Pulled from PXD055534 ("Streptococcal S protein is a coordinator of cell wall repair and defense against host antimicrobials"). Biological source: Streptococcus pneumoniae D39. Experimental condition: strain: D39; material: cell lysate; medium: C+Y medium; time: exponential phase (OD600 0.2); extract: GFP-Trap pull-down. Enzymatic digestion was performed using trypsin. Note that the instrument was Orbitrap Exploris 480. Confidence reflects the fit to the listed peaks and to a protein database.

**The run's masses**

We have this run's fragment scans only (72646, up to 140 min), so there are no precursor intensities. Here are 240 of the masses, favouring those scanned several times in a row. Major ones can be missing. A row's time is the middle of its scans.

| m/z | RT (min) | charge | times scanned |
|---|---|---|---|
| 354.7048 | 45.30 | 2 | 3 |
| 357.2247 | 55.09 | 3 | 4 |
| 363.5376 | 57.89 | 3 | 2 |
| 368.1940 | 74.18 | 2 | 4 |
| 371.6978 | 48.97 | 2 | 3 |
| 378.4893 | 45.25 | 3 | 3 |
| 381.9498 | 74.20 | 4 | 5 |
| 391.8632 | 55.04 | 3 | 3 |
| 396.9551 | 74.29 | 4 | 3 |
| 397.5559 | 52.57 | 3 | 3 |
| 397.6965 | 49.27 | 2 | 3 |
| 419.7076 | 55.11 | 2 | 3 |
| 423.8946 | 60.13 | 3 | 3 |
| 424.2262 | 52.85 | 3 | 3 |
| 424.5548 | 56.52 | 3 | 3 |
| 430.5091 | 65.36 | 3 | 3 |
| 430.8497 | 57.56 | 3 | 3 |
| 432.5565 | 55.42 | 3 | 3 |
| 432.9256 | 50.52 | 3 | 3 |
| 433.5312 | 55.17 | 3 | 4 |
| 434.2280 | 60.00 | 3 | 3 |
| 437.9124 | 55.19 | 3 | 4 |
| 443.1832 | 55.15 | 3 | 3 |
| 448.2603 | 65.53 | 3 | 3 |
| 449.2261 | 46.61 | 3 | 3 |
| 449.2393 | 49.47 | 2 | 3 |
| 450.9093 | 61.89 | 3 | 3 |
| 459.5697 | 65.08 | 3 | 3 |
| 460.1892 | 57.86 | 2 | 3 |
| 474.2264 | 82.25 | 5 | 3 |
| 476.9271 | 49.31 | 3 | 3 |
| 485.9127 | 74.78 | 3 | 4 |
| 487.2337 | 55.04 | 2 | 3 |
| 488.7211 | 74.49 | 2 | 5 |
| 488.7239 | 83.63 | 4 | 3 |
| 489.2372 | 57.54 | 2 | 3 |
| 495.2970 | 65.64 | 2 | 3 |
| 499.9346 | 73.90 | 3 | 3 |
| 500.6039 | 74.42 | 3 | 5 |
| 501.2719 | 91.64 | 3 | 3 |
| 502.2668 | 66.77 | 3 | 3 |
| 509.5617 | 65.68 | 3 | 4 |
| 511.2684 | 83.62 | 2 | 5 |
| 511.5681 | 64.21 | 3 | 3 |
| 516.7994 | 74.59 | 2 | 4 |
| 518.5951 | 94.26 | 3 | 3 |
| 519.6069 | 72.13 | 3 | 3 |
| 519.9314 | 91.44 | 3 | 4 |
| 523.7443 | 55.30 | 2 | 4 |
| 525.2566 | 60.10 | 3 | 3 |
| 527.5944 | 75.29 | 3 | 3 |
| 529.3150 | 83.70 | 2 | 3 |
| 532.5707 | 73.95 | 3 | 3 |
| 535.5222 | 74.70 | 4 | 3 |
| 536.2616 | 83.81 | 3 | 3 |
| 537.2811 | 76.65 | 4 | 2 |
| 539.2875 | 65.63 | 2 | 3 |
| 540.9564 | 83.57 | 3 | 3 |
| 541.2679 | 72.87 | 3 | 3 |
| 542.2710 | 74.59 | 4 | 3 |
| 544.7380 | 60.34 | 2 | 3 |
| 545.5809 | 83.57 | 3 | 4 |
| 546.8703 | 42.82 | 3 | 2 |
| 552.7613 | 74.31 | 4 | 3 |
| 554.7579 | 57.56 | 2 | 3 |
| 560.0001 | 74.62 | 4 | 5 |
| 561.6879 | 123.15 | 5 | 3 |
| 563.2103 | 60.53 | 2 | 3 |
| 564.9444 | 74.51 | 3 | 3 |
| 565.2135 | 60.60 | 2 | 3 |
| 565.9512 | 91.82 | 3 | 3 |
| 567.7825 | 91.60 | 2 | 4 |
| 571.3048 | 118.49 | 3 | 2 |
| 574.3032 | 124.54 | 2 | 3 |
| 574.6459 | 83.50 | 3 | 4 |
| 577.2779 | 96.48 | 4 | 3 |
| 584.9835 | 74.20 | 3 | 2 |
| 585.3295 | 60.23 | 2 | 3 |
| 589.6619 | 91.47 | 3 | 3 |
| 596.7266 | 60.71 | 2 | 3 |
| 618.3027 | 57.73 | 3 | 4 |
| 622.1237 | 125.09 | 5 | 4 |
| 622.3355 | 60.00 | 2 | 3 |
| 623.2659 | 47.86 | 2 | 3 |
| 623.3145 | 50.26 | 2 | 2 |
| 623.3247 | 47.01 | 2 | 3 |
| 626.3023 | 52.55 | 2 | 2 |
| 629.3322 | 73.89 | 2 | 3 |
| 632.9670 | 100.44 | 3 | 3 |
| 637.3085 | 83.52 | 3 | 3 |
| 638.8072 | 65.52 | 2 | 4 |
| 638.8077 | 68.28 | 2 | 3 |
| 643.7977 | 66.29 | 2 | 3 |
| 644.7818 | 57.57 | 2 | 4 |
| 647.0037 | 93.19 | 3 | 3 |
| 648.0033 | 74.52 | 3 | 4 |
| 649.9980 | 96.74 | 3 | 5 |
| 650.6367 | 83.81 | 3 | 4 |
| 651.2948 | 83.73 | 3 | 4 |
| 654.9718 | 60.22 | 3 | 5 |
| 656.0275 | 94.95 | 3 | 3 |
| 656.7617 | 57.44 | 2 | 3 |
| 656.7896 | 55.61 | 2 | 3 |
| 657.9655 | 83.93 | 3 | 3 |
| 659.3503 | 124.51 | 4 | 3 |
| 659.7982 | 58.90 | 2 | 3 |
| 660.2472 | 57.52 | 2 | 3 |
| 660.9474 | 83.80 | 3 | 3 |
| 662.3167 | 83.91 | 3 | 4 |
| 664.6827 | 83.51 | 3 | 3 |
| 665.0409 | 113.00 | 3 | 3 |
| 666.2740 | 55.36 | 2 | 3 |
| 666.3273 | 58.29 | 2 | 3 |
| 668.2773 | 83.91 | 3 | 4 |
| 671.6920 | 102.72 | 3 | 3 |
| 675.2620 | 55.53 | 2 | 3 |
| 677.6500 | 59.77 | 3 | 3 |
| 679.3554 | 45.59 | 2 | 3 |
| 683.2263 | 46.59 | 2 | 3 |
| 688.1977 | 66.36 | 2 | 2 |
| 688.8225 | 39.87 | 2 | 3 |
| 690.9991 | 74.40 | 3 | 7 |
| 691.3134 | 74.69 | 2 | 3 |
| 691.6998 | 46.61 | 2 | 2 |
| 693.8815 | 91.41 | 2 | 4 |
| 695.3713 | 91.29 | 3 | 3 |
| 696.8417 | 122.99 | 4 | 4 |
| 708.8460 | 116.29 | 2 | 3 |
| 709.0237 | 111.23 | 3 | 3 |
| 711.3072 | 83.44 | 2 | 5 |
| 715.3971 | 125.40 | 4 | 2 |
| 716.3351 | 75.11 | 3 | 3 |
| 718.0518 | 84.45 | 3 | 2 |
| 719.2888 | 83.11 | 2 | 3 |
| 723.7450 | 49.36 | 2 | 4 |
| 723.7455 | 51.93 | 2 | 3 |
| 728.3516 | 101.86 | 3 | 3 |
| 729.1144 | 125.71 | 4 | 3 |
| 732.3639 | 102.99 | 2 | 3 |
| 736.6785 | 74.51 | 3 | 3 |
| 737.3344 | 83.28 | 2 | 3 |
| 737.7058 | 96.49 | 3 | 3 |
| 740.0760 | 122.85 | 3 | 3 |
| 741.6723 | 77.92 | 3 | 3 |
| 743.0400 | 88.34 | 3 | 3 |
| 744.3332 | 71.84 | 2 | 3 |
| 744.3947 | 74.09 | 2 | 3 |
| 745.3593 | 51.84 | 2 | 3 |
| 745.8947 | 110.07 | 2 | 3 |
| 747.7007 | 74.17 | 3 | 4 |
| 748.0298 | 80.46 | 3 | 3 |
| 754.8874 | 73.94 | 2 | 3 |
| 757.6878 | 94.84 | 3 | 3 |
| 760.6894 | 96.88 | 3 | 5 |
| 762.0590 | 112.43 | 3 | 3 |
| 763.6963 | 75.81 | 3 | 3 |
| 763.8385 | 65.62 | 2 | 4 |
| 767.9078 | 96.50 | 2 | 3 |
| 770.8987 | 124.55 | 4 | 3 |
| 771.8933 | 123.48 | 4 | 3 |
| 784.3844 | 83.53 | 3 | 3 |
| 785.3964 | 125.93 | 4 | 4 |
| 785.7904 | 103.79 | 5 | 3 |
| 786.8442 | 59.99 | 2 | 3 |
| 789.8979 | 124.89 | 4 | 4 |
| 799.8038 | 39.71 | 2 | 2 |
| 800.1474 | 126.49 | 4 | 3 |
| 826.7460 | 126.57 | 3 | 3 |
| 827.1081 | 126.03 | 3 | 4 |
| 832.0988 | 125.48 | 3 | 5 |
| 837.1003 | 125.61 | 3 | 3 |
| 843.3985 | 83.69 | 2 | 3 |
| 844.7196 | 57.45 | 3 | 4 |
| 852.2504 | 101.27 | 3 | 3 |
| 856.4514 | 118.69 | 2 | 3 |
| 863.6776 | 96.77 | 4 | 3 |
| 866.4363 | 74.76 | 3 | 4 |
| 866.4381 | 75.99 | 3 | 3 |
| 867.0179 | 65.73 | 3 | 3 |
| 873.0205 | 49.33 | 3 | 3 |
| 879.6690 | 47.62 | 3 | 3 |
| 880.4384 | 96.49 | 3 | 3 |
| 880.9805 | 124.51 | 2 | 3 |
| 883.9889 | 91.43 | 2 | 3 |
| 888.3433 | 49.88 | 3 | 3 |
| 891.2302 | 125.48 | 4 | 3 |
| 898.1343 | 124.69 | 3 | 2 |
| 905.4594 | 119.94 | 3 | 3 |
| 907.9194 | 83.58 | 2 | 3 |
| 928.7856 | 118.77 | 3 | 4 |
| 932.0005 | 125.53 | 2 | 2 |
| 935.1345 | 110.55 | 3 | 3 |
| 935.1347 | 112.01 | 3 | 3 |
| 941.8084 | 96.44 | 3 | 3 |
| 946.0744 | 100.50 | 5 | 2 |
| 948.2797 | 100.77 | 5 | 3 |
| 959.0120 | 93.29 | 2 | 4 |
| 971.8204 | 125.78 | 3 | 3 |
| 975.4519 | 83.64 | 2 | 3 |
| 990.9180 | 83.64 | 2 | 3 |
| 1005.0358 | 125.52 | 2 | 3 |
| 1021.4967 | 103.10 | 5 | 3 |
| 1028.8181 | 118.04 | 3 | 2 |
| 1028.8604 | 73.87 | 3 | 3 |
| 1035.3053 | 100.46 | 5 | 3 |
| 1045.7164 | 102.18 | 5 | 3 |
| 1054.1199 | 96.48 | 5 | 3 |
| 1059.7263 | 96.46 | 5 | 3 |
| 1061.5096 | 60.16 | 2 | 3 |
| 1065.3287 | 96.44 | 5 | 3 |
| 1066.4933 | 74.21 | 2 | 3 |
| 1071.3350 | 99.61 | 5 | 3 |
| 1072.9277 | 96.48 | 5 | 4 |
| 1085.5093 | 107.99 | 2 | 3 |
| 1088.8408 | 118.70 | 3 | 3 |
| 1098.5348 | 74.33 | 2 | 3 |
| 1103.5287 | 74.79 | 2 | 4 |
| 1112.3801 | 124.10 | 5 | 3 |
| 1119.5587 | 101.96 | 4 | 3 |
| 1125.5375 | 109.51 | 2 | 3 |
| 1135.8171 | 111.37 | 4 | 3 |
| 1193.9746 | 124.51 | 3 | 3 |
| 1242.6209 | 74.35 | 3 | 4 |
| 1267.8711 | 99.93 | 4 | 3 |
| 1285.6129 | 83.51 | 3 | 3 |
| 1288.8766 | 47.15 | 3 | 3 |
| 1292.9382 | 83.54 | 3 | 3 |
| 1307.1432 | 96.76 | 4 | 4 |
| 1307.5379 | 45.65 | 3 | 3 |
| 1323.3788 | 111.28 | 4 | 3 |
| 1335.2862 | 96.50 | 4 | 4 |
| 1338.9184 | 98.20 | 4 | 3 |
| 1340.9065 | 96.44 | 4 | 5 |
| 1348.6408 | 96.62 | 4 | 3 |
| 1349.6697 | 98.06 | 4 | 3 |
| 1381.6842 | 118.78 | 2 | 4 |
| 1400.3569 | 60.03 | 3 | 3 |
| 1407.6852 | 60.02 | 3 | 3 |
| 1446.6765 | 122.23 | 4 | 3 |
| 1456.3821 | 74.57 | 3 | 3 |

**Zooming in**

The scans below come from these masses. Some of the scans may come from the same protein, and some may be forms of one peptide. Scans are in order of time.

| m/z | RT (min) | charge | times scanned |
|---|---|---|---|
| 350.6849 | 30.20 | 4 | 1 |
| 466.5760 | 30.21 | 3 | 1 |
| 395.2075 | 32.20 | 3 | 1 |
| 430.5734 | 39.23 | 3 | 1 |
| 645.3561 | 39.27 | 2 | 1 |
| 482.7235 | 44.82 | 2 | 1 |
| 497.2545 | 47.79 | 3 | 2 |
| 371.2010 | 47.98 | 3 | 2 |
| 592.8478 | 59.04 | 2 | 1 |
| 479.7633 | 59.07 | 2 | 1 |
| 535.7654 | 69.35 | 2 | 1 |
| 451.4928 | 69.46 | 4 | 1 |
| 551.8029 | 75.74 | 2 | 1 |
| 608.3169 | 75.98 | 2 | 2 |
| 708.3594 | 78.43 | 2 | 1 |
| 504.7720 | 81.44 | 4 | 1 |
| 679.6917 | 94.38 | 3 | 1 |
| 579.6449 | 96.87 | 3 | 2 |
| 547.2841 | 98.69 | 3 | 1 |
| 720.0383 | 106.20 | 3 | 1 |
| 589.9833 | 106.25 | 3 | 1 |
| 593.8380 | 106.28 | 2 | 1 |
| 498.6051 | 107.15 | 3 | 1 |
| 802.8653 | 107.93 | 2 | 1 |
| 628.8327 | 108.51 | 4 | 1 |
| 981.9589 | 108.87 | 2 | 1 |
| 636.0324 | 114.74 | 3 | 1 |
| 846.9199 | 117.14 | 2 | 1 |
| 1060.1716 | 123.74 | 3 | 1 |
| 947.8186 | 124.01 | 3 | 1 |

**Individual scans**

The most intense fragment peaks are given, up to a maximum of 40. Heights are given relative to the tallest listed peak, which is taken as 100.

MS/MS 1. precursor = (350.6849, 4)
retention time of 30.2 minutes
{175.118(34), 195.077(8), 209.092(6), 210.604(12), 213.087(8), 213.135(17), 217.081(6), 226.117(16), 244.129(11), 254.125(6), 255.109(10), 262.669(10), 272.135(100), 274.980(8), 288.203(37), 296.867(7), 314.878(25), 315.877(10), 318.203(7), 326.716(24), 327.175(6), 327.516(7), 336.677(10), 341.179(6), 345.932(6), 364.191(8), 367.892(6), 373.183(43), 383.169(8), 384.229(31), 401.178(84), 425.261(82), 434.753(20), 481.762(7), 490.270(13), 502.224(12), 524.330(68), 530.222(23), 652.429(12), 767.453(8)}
Peak annotations: 175.12 -> y1, 213.14 -> y3++, 217.08 -> int TD, 244.13 -> int DK, 254.13 -> b2-H2O, 255.11 -> b2-NH3, 262.67 -> y4++, 272.14 -> b2, 288.20 -> y2, 318.20 -> y5-NH3++, 326.72 -> y5++, 373.18 -> a3, 383.17 -> b3-H2O, 384.23 -> y6++, 401.18 -> b3, 425.26 -> y3, 434.75 -> y7++, 490.27 -> y8-H2O++, 502.22 -> a4, 524.33 -> y4, 530.22 -> b4, 652.43 -> y5, 767.45 -> y6
Putative peptide: RDEETDKVHIR as its M+2 isotope
ID confidence: 99%

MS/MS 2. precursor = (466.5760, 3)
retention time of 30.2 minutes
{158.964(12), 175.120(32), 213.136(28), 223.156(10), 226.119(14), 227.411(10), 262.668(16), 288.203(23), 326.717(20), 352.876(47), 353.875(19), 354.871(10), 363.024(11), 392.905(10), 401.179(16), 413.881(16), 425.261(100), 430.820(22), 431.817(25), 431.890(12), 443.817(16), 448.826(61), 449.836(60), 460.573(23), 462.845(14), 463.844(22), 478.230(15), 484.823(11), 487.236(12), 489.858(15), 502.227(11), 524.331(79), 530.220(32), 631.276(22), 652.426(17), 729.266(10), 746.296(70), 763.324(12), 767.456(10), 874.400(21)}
Peak annotations: 175.12 -> y1, 213.14 -> y3++, 262.67 -> y4++, 288.20 -> y2, 326.72 -> y5++, 401.18 -> b3, 425.26 -> y3, 460.57 -> prec-H2O+++, 478.23 -> b8-H2O++, 487.24 -> b8++, 502.23 -> a4, 524.33 -> y4, 530.22 -> b4, 631.28 -> b5, 652.43 -> y5, 729.27 -> b6-NH3, 746.30 -> b6, 767.46 -> y6, 874.40 -> b7
Putative peptide: RDEETDKVHIR
ID confidence: 99%

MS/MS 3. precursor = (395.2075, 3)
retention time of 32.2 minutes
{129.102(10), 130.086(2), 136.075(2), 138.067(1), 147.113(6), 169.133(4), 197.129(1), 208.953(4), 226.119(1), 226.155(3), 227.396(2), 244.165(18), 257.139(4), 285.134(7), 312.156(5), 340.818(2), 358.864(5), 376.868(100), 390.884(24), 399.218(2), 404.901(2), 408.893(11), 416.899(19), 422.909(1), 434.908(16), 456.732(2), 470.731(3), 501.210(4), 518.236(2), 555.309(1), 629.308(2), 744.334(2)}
Peak annotations: 129.10 -> y1-H2O, 130.09 -> y1-NH3, 147.11 -> y1, 226.16 -> y2-H2O, 244.17 -> y2, 257.14 -> a2, 285.13 -> b2, 470.73 -> b8++, 501.21 -> b4, 555.31 -> y5, 629.31 -> b5
Putative peptide: HFTDKPVDPK
ID confidence: 99%

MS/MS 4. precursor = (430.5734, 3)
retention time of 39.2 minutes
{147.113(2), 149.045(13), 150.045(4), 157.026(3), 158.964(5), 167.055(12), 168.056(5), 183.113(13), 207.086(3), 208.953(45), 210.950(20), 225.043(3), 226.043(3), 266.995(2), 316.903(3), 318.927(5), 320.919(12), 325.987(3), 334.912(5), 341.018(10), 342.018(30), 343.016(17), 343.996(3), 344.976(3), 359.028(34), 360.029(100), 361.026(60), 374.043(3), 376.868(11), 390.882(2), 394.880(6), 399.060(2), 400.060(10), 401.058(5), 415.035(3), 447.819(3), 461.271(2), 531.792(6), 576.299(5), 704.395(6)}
Peak annotations: 147.11 -> y1, 461.27 -> y4, 531.79 -> y10++, 576.30 -> y5, 704.40 -> y6
Putative peptide: QVGTTVKDISNK
ID confidence: 90%

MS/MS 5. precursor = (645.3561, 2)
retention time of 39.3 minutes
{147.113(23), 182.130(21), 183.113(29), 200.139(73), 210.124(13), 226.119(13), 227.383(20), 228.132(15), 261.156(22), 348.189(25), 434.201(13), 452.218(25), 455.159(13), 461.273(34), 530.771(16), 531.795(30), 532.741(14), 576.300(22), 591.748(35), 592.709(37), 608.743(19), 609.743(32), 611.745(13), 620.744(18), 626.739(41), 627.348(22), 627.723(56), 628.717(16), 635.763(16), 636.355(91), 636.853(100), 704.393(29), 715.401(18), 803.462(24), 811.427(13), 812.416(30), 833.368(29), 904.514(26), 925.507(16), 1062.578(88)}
The same neutral mass as scan 4, in a different charge state and at about the same time. The peaks in common include that scan's y1, y4, y5, y6 and y10++.
Peak annotations: 147.11 -> y1, 200.14 -> a2, 210.12 -> b2-H2O, 228.13 -> b2, 261.16 -> y2, 348.19 -> y3, 461.27 -> y4, 531.80 -> y10++, 576.30 -> y5, 636.36 -> prec-H2O++, 636.85 -> prec-H2O++ 13C, 704.39 -> y6, 803.46 -> y7, 811.43 -> b8-H2O, 812.42 -> b8-NH3, 904.51 -> y8, 925.51 -> b9-NH3, 1062.58 -> y10
Putative peptide: QVGTTVKDISNK
ID confidence: 99%

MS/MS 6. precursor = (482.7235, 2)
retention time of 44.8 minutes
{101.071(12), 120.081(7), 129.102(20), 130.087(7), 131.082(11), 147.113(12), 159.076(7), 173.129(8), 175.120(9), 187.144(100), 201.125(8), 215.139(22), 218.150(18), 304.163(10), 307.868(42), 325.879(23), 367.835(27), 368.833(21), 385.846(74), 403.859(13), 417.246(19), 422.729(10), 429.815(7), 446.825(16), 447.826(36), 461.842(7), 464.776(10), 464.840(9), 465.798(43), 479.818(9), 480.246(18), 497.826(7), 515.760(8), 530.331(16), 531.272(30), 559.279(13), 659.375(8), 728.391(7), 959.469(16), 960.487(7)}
Peak annotations: 175.12 -> y1, 304.16 -> y2, 417.25 -> y3, 530.33 -> y4, 728.39 -> y6-CH4SO
Putative peptide: GDDM[+15.9949]IIER
ID confidence: 90%

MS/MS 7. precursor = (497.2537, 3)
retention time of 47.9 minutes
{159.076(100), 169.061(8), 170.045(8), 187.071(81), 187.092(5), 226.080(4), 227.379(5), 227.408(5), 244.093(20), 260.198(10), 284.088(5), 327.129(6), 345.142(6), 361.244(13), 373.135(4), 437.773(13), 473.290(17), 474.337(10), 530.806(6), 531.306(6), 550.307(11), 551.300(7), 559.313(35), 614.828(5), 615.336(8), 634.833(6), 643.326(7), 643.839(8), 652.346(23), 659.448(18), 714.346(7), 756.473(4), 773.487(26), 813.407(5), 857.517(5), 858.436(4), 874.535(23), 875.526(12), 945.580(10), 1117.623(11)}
Peak annotations: 226.08 -> b2-H2O, 244.09 -> b2, 345.14 -> a3, 373.14 -> b3, 550.31 -> y9-H2O++, 559.31 -> y9++, 614.83 -> y10-H2O++, 1117.62 -> y9
Putative peptide: NEELIELMELEK
ID confidence: 60%

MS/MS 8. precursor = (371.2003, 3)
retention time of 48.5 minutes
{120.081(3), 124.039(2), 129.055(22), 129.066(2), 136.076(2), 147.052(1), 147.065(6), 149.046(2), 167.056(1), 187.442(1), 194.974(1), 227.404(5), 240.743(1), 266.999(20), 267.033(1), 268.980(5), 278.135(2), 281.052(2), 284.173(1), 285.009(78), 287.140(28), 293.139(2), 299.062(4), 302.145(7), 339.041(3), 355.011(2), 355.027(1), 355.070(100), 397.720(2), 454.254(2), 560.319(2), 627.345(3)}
Peak annotations: -
Putative peptide: no confident match

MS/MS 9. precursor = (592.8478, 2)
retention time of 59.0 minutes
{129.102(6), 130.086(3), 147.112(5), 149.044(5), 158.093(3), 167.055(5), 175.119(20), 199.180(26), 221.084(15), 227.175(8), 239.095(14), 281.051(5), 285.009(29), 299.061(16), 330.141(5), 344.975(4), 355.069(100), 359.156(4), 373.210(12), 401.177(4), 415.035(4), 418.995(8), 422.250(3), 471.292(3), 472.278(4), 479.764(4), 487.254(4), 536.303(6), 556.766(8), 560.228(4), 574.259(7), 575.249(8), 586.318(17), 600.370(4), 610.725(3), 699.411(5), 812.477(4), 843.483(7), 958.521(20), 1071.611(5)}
Peak annotations: 129.10 -> y1-H2O, 130.09 -> y1-NH3, 147.11 -> y1, 199.18 -> a2, 227.18 -> b2, 359.16 -> int DGSV, 373.21 -> y3, 422.25 -> y8++, 472.28 -> y4, 479.76 -> y9++, 536.30 -> y10++, 600.37 -> y5, 812.48 -> b8, 843.48 -> y8, 958.52 -> y9, 1071.61 -> y10
Putative peptide: ILDGSVKVPEK
ID confidence: 99%

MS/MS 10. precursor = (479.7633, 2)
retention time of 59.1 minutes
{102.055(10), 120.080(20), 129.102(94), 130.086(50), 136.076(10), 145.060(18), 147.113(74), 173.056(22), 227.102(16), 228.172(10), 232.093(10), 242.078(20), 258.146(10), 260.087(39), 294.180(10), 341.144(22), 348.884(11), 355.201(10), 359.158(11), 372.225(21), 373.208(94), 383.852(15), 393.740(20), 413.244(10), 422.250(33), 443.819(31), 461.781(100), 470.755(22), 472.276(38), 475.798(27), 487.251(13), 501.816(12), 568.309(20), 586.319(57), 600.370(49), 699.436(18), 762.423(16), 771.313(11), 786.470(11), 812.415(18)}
Compared with scan 9, the neutral mass is about 226.17 Da lighter. The peaks in common include scan 9's y1, y3, y4, y5 and y8++. Moved by the same mass: scan 9's b8 to 586.32 (b6 here).
Peak annotations: 102.06 -> immonium E, 129.10 -> y1-H2O, 130.09 -> y1-NH3, 145.06 -> a2, 147.11 -> y1, 173.06 -> b2, 227.10 -> int PE, 228.17 -> int VK, 232.09 -> a3, 242.08 -> b3-H2O, 258.15 -> y2-H2O, 260.09 -> b3, 341.14 -> b4-H2O, 355.20 -> y3-H2O, 359.16 -> b4, 372.23 -> int GSVK, 373.21 -> y3, 393.74 -> y7++, 413.24 -> y8-H2O++, 422.25 -> y8++, 470.76 -> prec-H2O++, 472.28 -> y4, 487.25 -> b5, 568.31 -> b6-H2O, 586.32 -> b6, 600.37 -> y5, 699.44 -> y6, 786.47 -> y7, 812.42 -> b8
Putative peptide: DGSVKVPEK
ID confidence: 99%

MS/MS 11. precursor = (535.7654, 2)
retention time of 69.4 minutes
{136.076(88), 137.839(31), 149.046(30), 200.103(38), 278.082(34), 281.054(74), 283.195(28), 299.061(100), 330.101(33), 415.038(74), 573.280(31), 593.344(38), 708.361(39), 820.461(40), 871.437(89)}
Peak annotations: 136.08 -> immonium Y, 200.10 -> b2, 593.34 -> y5, 708.36 -> y6, 871.44 -> y7
Putative peptide: AQYDFVTAR
ID confidence: 90%

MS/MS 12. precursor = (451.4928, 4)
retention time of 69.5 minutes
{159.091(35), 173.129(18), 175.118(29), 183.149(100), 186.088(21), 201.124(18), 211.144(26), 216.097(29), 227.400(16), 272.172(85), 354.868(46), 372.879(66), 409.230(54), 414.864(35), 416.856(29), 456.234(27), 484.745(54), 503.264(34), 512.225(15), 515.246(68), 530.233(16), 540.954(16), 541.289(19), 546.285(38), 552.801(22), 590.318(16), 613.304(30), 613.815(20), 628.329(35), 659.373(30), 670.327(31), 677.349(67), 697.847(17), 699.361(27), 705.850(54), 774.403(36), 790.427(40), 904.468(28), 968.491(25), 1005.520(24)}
Peak annotations: 503.26 -> y9++, 515.25 -> b5, 552.80 -> y10++, 590.32 -> y5, 628.33 -> b6, 677.35 -> y6, 699.36 -> b7, 790.43 -> y7, 904.47 -> y8, 1005.52 -> y9
Putative peptide: DKGVDLAVTNLSEEGKK
ID confidence: 99%

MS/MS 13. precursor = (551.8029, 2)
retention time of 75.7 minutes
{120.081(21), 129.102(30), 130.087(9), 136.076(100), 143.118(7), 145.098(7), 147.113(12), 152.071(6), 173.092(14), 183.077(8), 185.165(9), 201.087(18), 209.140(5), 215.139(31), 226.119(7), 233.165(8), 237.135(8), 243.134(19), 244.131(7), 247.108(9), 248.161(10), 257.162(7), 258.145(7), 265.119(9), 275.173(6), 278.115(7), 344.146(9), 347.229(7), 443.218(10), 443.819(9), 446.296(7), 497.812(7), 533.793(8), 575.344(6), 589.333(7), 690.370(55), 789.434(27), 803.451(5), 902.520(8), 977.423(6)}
Peak annotations: 129.10 -> y1-H2O, 130.09 -> y1-NH3, 147.11 -> y1, 173.09 -> a2, 183.08 -> b2-H2O, 201.09 -> b2, 248.16 -> y2, 344.15 -> int VDE, 347.23 -> y3, 446.30 -> y4, 575.34 -> y5, 690.37 -> y6, 789.43 -> y7, 902.52 -> y8
Putative peptide: EALVDEVVTK
ID confidence: 99%

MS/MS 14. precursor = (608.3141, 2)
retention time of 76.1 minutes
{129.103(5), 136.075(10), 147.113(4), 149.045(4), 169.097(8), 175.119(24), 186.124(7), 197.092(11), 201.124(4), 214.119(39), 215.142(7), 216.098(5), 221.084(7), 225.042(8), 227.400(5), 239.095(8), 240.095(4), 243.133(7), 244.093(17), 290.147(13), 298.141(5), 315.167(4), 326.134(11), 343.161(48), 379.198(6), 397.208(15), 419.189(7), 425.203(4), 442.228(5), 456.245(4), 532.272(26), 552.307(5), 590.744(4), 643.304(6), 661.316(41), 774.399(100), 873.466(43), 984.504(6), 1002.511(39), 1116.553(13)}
Peak annotations: 175.12 -> y1, 186.12 -> a2, 197.09 -> b2-NH3, 214.12 -> b2, 216.10 -> int NE-CO, 243.13 -> int LE, 244.09 -> int NE, 290.15 -> y2, 315.17 -> a3, 326.13 -> b3-NH3, 343.16 -> b3, 419.19 -> y3, 425.20 -> b4-NH3, 442.23 -> b4, 456.25 -> int NEVL, 532.27 -> y4, 643.30 -> y5-H2O, 661.32 -> y5, 774.40 -> y6, 873.47 -> y7, 984.50 -> y8-H2O, 1002.51 -> y8, 1116.55 -> y9
Putative peptide: VNEVLEIEDR
ID confidence: 99%

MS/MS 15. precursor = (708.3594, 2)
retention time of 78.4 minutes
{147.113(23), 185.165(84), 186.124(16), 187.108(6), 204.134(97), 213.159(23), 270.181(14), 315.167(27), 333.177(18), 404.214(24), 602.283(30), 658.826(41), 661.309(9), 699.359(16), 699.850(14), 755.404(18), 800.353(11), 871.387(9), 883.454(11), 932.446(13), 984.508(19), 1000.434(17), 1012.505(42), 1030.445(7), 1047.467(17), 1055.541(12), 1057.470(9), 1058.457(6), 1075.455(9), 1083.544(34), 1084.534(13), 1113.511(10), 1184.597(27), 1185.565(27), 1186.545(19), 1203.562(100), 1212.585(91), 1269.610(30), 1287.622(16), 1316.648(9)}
Peak annotations: 147.11 -> y1, 185.17 -> a2, 186.12 -> y2-H2O, 187.11 -> y2-NH3, 204.13 -> y2, 213.16 -> b2, 270.18 -> b3, 315.17 -> y3-H2O, 333.18 -> y3, 404.21 -> y4, 602.28 -> y11++, 658.83 -> y12++, 661.31 -> y6, 699.36 -> prec-H2O++, 699.85 -> prec-NH3++, 755.40 -> b7, 932.45 -> y8, 984.51 -> a9, 1012.51 -> b9, 1030.45 -> y9-NH3, 1047.47 -> y9, 1055.54 -> a10, 1083.54 -> b10, 1184.60 -> a11, 1203.56 -> y11, 1212.59 -> b11, 1269.61 -> b12, 1316.65 -> y12
Putative peptide: VIGVDRDQEAEGK
ID confidence: 99%

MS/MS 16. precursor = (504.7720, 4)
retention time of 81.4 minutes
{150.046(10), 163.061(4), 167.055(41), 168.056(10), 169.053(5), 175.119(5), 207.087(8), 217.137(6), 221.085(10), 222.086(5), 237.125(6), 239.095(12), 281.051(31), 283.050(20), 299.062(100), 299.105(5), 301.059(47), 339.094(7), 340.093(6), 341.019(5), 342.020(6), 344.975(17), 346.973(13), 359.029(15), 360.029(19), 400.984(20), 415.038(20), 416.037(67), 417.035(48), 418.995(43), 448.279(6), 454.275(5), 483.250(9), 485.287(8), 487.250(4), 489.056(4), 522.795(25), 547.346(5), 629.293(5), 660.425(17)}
Peak annotations: 237.13 -> a2, 448.28 -> y4, 547.35 -> y5, 629.29 -> b11++, 660.43 -> y6
Putative peptide: YTSKDGKESNFVLVSTLK
ID confidence: 60%

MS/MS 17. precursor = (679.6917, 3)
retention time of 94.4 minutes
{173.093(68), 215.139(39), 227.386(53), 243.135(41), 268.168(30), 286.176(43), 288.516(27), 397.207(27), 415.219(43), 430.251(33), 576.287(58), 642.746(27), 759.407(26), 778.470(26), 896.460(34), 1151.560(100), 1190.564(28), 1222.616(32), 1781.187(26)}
Peak annotations: 173.09 -> b2, 215.14 -> int TL, 243.14 -> int IE, 268.17 -> b3-H2O, 286.18 -> b3, 397.21 -> b4-H2O, 415.22 -> b4, 430.25 -> y3, 576.29 -> y10++, 1151.56 -> y10, 1222.62 -> y11
Putative peptide: TAIEIATLAPSAHNSQPWK as its M+2 isotope
ID confidence: 90%

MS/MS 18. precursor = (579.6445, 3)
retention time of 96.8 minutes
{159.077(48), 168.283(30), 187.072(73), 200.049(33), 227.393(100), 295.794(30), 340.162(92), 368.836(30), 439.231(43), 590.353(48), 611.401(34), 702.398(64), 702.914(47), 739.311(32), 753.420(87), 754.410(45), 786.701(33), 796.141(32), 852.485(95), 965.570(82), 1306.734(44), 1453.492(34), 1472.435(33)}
Peak annotations: 159.08 -> a2, 187.07 -> b2, 340.16 -> int PGGQ, 439.23 -> int PGGQV, 590.35 -> y5, 702.40 -> y13++, 753.42 -> y6, 852.49 -> y7, 965.57 -> y8, 1306.73 -> y12
Putative peptide: GEFPGGQVIVYSLKDK
ID confidence: 90%

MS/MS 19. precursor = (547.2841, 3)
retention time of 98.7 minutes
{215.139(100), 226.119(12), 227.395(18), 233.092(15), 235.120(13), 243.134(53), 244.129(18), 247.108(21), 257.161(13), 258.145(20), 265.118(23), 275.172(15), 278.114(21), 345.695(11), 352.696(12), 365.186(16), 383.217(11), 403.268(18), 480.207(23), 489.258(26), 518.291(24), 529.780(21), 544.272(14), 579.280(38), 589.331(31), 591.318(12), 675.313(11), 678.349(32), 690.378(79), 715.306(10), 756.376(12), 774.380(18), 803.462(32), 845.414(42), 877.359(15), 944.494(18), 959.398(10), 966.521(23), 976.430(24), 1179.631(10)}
Peak annotations: 258.15 -> int SVA, 365.19 -> y3, 480.21 -> y4, 579.28 -> y5, 675.31 -> b6-H2O, 678.35 -> y6, 774.38 -> b7-H2O, 845.41 -> b8-H2O, 944.49 -> b9-H2O
Putative peptide: EEIPHSVAVVVDSMK
ID confidence: 90%

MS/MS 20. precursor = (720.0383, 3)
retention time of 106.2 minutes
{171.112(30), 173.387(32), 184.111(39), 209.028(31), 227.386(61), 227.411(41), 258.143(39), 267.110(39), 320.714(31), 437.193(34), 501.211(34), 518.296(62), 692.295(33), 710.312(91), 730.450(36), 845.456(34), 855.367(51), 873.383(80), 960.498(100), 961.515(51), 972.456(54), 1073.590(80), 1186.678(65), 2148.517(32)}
Peak annotations: 258.14 -> y2-NH3, 267.11 -> b2, 437.19 -> b7++, 518.30 -> y4, 692.30 -> b6-H2O, 710.31 -> b6, 730.45 -> y6, 855.37 -> b7-H2O, 873.38 -> b7, 960.50 -> y8, 972.46 -> b8, 1073.59 -> y9, 1186.68 -> y10
Putative peptide: EHTDLNYVLIDDVIKDQK
ID confidence: 99%

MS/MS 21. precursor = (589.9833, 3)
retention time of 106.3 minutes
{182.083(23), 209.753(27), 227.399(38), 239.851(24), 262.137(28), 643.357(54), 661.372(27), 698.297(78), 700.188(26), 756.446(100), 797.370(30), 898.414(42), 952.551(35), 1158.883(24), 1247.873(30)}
Peak annotations: 262.14 -> y2, 643.36 -> b5, 698.30 -> y6, 756.45 -> b6, 797.37 -> y7, 898.41 -> y8, 952.55 -> b8-H2O
Putative peptide: FRPELLITVGYTDDK as its M+1 isotope
ID confidence: 90%

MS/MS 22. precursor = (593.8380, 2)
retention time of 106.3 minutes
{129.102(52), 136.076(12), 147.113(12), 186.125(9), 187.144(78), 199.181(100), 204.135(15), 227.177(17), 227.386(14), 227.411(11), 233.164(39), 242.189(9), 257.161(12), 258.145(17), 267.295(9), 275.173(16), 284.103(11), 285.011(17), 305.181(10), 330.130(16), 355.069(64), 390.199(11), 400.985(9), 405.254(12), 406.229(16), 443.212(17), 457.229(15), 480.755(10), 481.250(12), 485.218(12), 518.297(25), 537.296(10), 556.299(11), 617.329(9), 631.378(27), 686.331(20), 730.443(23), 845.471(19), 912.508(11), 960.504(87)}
Relative to scan 20, the neutral mass is about 971.43 Da lighter. Recurring here: scan 20's y4, y6 and y8.
Peak annotations: 129.10 -> y1-H2O, 147.11 -> y1, 199.18 -> a2, 227.18 -> b2, 242.19 -> int IK, 257.16 -> y2-H2O, 258.15 -> y2-NH3, 275.17 -> y2, 330.13 -> int DDV, 390.20 -> y3, 443.21 -> int IDDV, 457.23 -> b4, 480.76 -> y8++, 518.30 -> y4, 537.30 -> y9++, 556.30 -> b5, 631.38 -> y5, 730.44 -> y6, 845.47 -> y7, 912.51 -> b8, 960.50 -> y8
Putative peptide: LIDDVIKDQK
ID confidence: 99%

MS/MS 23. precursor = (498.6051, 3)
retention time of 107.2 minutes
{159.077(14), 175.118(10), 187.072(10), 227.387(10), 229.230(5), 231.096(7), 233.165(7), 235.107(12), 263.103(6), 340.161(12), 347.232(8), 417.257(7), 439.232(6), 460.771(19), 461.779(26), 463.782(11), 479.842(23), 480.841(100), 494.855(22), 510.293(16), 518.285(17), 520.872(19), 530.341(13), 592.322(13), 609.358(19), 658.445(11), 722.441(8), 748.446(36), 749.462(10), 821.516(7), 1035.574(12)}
Compared with scan 18, the neutral mass is about 243.12 Da lighter. Recurring here: scan 18's b2. Moved by the same mass: that scan's y5 to 347.23 (y3 here), y6 to 510.29 (y4 here), y7 to 609.36 (y5 here), y8 to 722.44 (y6 here).
Peak annotations: 159.08 -> a2, 187.07 -> b2, 347.23 -> y3, 510.29 -> y4, 609.36 -> y5, 722.44 -> y6, 821.52 -> y7
Putative peptide: GEFPGGQVIVYSLK
ID confidence: 90%

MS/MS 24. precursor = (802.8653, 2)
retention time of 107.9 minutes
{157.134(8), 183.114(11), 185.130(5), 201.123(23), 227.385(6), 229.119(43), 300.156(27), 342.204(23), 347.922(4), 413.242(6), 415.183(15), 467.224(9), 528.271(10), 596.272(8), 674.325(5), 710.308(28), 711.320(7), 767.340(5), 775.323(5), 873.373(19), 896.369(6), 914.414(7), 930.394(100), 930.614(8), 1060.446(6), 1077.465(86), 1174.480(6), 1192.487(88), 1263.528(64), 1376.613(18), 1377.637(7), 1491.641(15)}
Peak annotations: 157.13 -> int LA-CO, 185.13 -> int LA, 201.12 -> a2, 229.12 -> b2, 300.16 -> int DLA, 342.20 -> b3, 413.24 -> b4, 415.18 -> int DLAD, 467.22 -> y3, 528.27 -> b5, 596.27 -> y4, 710.31 -> y5, 873.37 -> y6, 930.39 -> y7, 1060.45 -> y8-NH3, 1077.47 -> y8, 1174.48 -> y9-H2O, 1192.49 -> y9, 1263.53 -> y10, 1376.61 -> y11, 1491.64 -> y12
Putative peptide: LDLADFGYNEREY
ID confidence: 99%

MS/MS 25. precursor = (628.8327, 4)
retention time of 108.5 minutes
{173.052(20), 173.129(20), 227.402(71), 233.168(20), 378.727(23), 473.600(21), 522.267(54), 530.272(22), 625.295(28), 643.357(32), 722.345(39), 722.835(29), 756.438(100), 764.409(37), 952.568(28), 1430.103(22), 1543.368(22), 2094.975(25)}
Peak annotations: 378.73 -> b6++, 522.27 -> y4, 530.27 -> b4, 643.36 -> b5, 722.35 -> y12++, 756.44 -> b6, 952.57 -> b8-H2O
Putative peptide: FRPELLITVGYTDDKLEPSYR
ID confidence: 90%

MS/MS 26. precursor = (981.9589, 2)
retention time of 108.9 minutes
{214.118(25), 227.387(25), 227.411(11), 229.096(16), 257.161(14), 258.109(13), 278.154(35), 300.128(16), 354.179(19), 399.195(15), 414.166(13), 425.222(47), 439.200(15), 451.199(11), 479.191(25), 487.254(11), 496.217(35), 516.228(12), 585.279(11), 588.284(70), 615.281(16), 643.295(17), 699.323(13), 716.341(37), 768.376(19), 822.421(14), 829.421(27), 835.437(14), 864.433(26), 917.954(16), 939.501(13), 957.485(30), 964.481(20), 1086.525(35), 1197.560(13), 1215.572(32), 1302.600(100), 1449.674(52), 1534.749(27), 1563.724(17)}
Peak annotations: 214.12 -> b3, 258.11 -> int EQ, 278.15 -> y2, 300.13 -> int ANN, 399.20 -> b5, 425.22 -> y3, 439.20 -> int QYF, 496.22 -> b6-NH3, 588.28 -> y4, 699.32 -> y5-NH3, 716.34 -> y5, 829.42 -> y6, 957.49 -> y7, 1086.53 -> y8, 1197.56 -> y9-H2O, 1215.57 -> y9, 1302.60 -> y10, 1449.67 -> y11, 1563.72 -> y12
Putative peptide: VGGANNFSEEQLQYFMK as its M+1 isotope
ID confidence: 99%

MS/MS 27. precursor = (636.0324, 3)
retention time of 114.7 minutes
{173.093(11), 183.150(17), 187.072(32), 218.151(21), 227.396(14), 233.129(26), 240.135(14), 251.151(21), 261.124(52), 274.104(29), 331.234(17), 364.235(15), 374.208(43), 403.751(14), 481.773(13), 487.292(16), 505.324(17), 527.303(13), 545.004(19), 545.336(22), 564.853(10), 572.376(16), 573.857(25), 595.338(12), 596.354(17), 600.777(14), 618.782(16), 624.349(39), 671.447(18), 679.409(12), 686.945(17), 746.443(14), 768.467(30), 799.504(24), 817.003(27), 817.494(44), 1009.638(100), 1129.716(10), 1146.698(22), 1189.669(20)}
Peak annotations: 218.15 -> y2, 274.10 -> b3, 331.23 -> y3, 364.24 -> int IIH, 374.21 -> int PYI, 487.29 -> int PYII, 505.32 -> y10++, 545.00 -> y15+++, 545.34 -> y15+++ 13C, 572.38 -> y6, 573.86 -> y11++, 624.35 -> int PYIIH, 671.45 -> y7, 686.95 -> y13++, 768.47 -> y14++, 799.50 -> y8, 817.00 -> y15++, 1009.64 -> y10, 1146.70 -> y11
Putative peptide: SGEPYIIHPIQVAGILAK
ID confidence: 99%

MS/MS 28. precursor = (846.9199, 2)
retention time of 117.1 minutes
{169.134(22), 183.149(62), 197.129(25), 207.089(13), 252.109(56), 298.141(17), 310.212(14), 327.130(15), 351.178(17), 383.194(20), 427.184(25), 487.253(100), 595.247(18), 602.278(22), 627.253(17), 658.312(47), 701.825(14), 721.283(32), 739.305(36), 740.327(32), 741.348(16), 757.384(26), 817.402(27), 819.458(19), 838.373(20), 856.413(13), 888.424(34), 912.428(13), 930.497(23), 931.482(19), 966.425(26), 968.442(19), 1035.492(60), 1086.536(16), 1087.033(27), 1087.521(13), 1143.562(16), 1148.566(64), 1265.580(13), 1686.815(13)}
Peak annotations: 383.19 -> int VPAD, 427.18 -> b4-H2O, 658.31 -> y6, 757.38 -> y7, 888.42 -> y8, 1035.49 -> y9, 1148.57 -> y10
Putative peptide: EVDTVLFMVPADEAR as its M+1 isotope
ID confidence: 90%

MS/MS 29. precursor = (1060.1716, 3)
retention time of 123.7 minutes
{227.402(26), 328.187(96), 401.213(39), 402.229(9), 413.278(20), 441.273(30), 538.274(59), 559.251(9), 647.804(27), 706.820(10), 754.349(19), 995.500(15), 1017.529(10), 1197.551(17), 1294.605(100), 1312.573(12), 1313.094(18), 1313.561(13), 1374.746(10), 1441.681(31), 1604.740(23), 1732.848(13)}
Peak annotations: 328.19 -> b3, 401.21 -> y3, 413.28 -> a4, 441.27 -> b4, 538.27 -> y4, 647.80 -> y11++, 754.35 -> y6, 995.50 -> y8, 1197.55 -> y10, 1294.61 -> y11, 1312.57 -> y22++, 1441.68 -> y12, 1604.74 -> y13
Putative peptide: LVDILSENLDEGFQYFPSDQITDHPER as its M+1 isotope
ID confidence: 90%

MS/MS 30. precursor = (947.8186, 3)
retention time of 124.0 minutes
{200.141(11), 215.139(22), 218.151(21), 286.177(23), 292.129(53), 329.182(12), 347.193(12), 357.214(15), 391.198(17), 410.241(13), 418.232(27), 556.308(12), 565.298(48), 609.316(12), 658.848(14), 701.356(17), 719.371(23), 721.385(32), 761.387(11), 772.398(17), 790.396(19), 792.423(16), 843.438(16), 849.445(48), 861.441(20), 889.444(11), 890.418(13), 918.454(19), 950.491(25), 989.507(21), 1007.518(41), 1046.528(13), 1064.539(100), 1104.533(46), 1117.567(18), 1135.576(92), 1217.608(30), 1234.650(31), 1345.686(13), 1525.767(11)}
Peak annotations: 200.14 -> y2-H2O, 215.14 -> b2, 218.15 -> y2, 286.18 -> b3, 292.13 -> int QY, 329.18 -> y3-H2O, 347.19 -> y3, 357.21 -> b4, 391.20 -> int VYQ, 410.24 -> b5-H2O, 418.23 -> y4, 556.31 -> b6, 565.30 -> y5, 609.32 -> y14-NH3++, 701.36 -> b7-H2O, 719.37 -> b7, 721.39 -> y7, 772.40 -> b8-H2O, 792.42 -> y8, 843.44 -> b9-H2O, 849.45 -> y9, 861.44 -> b9, 918.45 -> b10, 950.49 -> y10, 989.51 -> b11, 1007.52 -> y11, 1046.53 -> y12-H2O, 1064.54 -> y12, 1104.53 -> b12, 1117.57 -> y13-H2O, 1135.58 -> y13, 1217.61 -> b13, 1234.65 -> y14, 1345.69 -> y15-NH3, 1525.77 -> y16
Putative peptide: TIAAAQYAAGADIVYQVAGGTGAGVFAEAK
ID confidence: 99%

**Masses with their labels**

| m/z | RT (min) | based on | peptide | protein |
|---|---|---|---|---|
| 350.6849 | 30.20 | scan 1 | RDEETDKVHIR as its M+2 isotope | era |
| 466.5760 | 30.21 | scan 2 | RDEETDKVHIR | era |
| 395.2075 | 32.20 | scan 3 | HFTDKPVDPK | Nitroreductase family protein (A0A0H2ZR18) |
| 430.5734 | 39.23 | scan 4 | QVGTTVKDISNK | Membrane lipoprotein TmpC (A0A0H2ZR79) |
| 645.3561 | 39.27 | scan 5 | QVGTTVKDISNK | Membrane lipoprotein TmpC (A0A0H2ZR79) |
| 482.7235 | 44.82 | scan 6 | GDDM[+15.9949]IIER | era |
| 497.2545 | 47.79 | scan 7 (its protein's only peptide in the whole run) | NEELIELMELEK (uncertain) | Magnesium transporter, CorA family protein (A0A0H2ZMR3), if the peptide is right (rests on one peptide) |
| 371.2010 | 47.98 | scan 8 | unlabelled | - |
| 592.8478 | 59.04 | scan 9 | ILDGSVKVPEK | Membrane lipoprotein TmpC (A0A0H2ZR79) |
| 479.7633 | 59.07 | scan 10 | DGSVKVPEK | Membrane lipoprotein TmpC (A0A0H2ZR79) |
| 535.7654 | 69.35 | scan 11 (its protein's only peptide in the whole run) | AQYDFVTAR | rsmG (rests on one peptide) |
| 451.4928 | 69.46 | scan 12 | DKGVDLAVTNLSEEGKK | Membrane lipoprotein TmpC (A0A0H2ZR79) |
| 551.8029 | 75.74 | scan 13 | EALVDEVVTK | relA |
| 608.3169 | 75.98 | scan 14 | VNEVLEIEDR | Nitroreductase family protein (A0A0H2ZR18) |
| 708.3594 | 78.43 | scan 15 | VIGVDRDQEAEGK | Membrane lipoprotein TmpC (A0A0H2ZR79) |
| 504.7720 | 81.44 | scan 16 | YTSKDGKESNFVLVSTLK (uncertain) | Membrane lipoprotein TmpC (A0A0H2ZR79), if the peptide is right |
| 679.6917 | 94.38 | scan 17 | TAIEIATLAPSAHNSQPWK as its M+2 isotope | Nitroreductase family protein (A0A0H2ZR18) |
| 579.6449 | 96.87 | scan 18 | GEFPGGQVIVYSLKDK | Membrane lipoprotein TmpC (A0A0H2ZR79) |
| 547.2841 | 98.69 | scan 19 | EEIPHSVAVVVDSMK | era |
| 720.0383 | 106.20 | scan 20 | EHTDLNYVLIDDVIKDQK | Membrane lipoprotein TmpC (A0A0H2ZR79) |
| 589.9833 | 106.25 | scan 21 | FRPELLITVGYTDDK as its M+1 isotope | Nitroreductase family protein (A0A0H2ZR18) |
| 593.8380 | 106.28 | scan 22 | LIDDVIKDQK | Membrane lipoprotein TmpC (A0A0H2ZR79) |
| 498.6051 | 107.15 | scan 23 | GEFPGGQVIVYSLK | Membrane lipoprotein TmpC (A0A0H2ZR79) |
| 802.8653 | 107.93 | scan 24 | LDLADFGYNEREY | era |
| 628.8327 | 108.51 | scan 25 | FRPELLITVGYTDDKLEPSYR | Nitroreductase family protein (A0A0H2ZR18) |
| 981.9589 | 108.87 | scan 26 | VGGANNFSEEQLQYFMK as its M+1 isotope | Nitroreductase family protein (A0A0H2ZR18) |
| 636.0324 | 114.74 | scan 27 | SGEPYIIHPIQVAGILAK | relA |
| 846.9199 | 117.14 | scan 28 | EVDTVLFMVPADEAR as its M+1 isotope | era |
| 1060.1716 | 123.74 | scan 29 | LVDILSENLDEGFQYFPSDQITDHPER as its M+1 isotope | era |
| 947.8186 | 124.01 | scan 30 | TIAAAQYAAGADIVYQVAGGTGAGVFAEAK | Membrane lipoprotein TmpC (A0A0H2ZR79) |

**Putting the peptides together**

- Scans 1, 2, 6, 19, 24, 28 and 29: 6 peptides of GTPase Era (era, Q04KV9). These scans cover residues 84-98, 101-108, 161-187, 204-229 and 287-299 of its 299 residues.
- Scans 3, 14, 17, 21, 25 and 26: 6 peptides of Nitroreductase family protein (SPD_0541, A0A0H2ZR18). These scans cover residues 15-24, 28-46, 94-110 and 161-191 of its 201 residues.
- Scans 4, 5, 9, 10, 12, 15, 18, 20, 22, 23 and 30: 10 peptides of Membrane lipoprotein TmpC (SPD_0739, A0A0H2ZR79). These scans cover residues 119-136, 212-241, 255-267, 286-297, 301-331 and 340-350 of its 350 residues. Scan 16 may belong here too.
- Scans 13 and 27: 2 peptides of GTP diphosphokinase (relA, A0A0H2ZP47). These scans cover residues 46-63 and 215-224 of its 740 residues.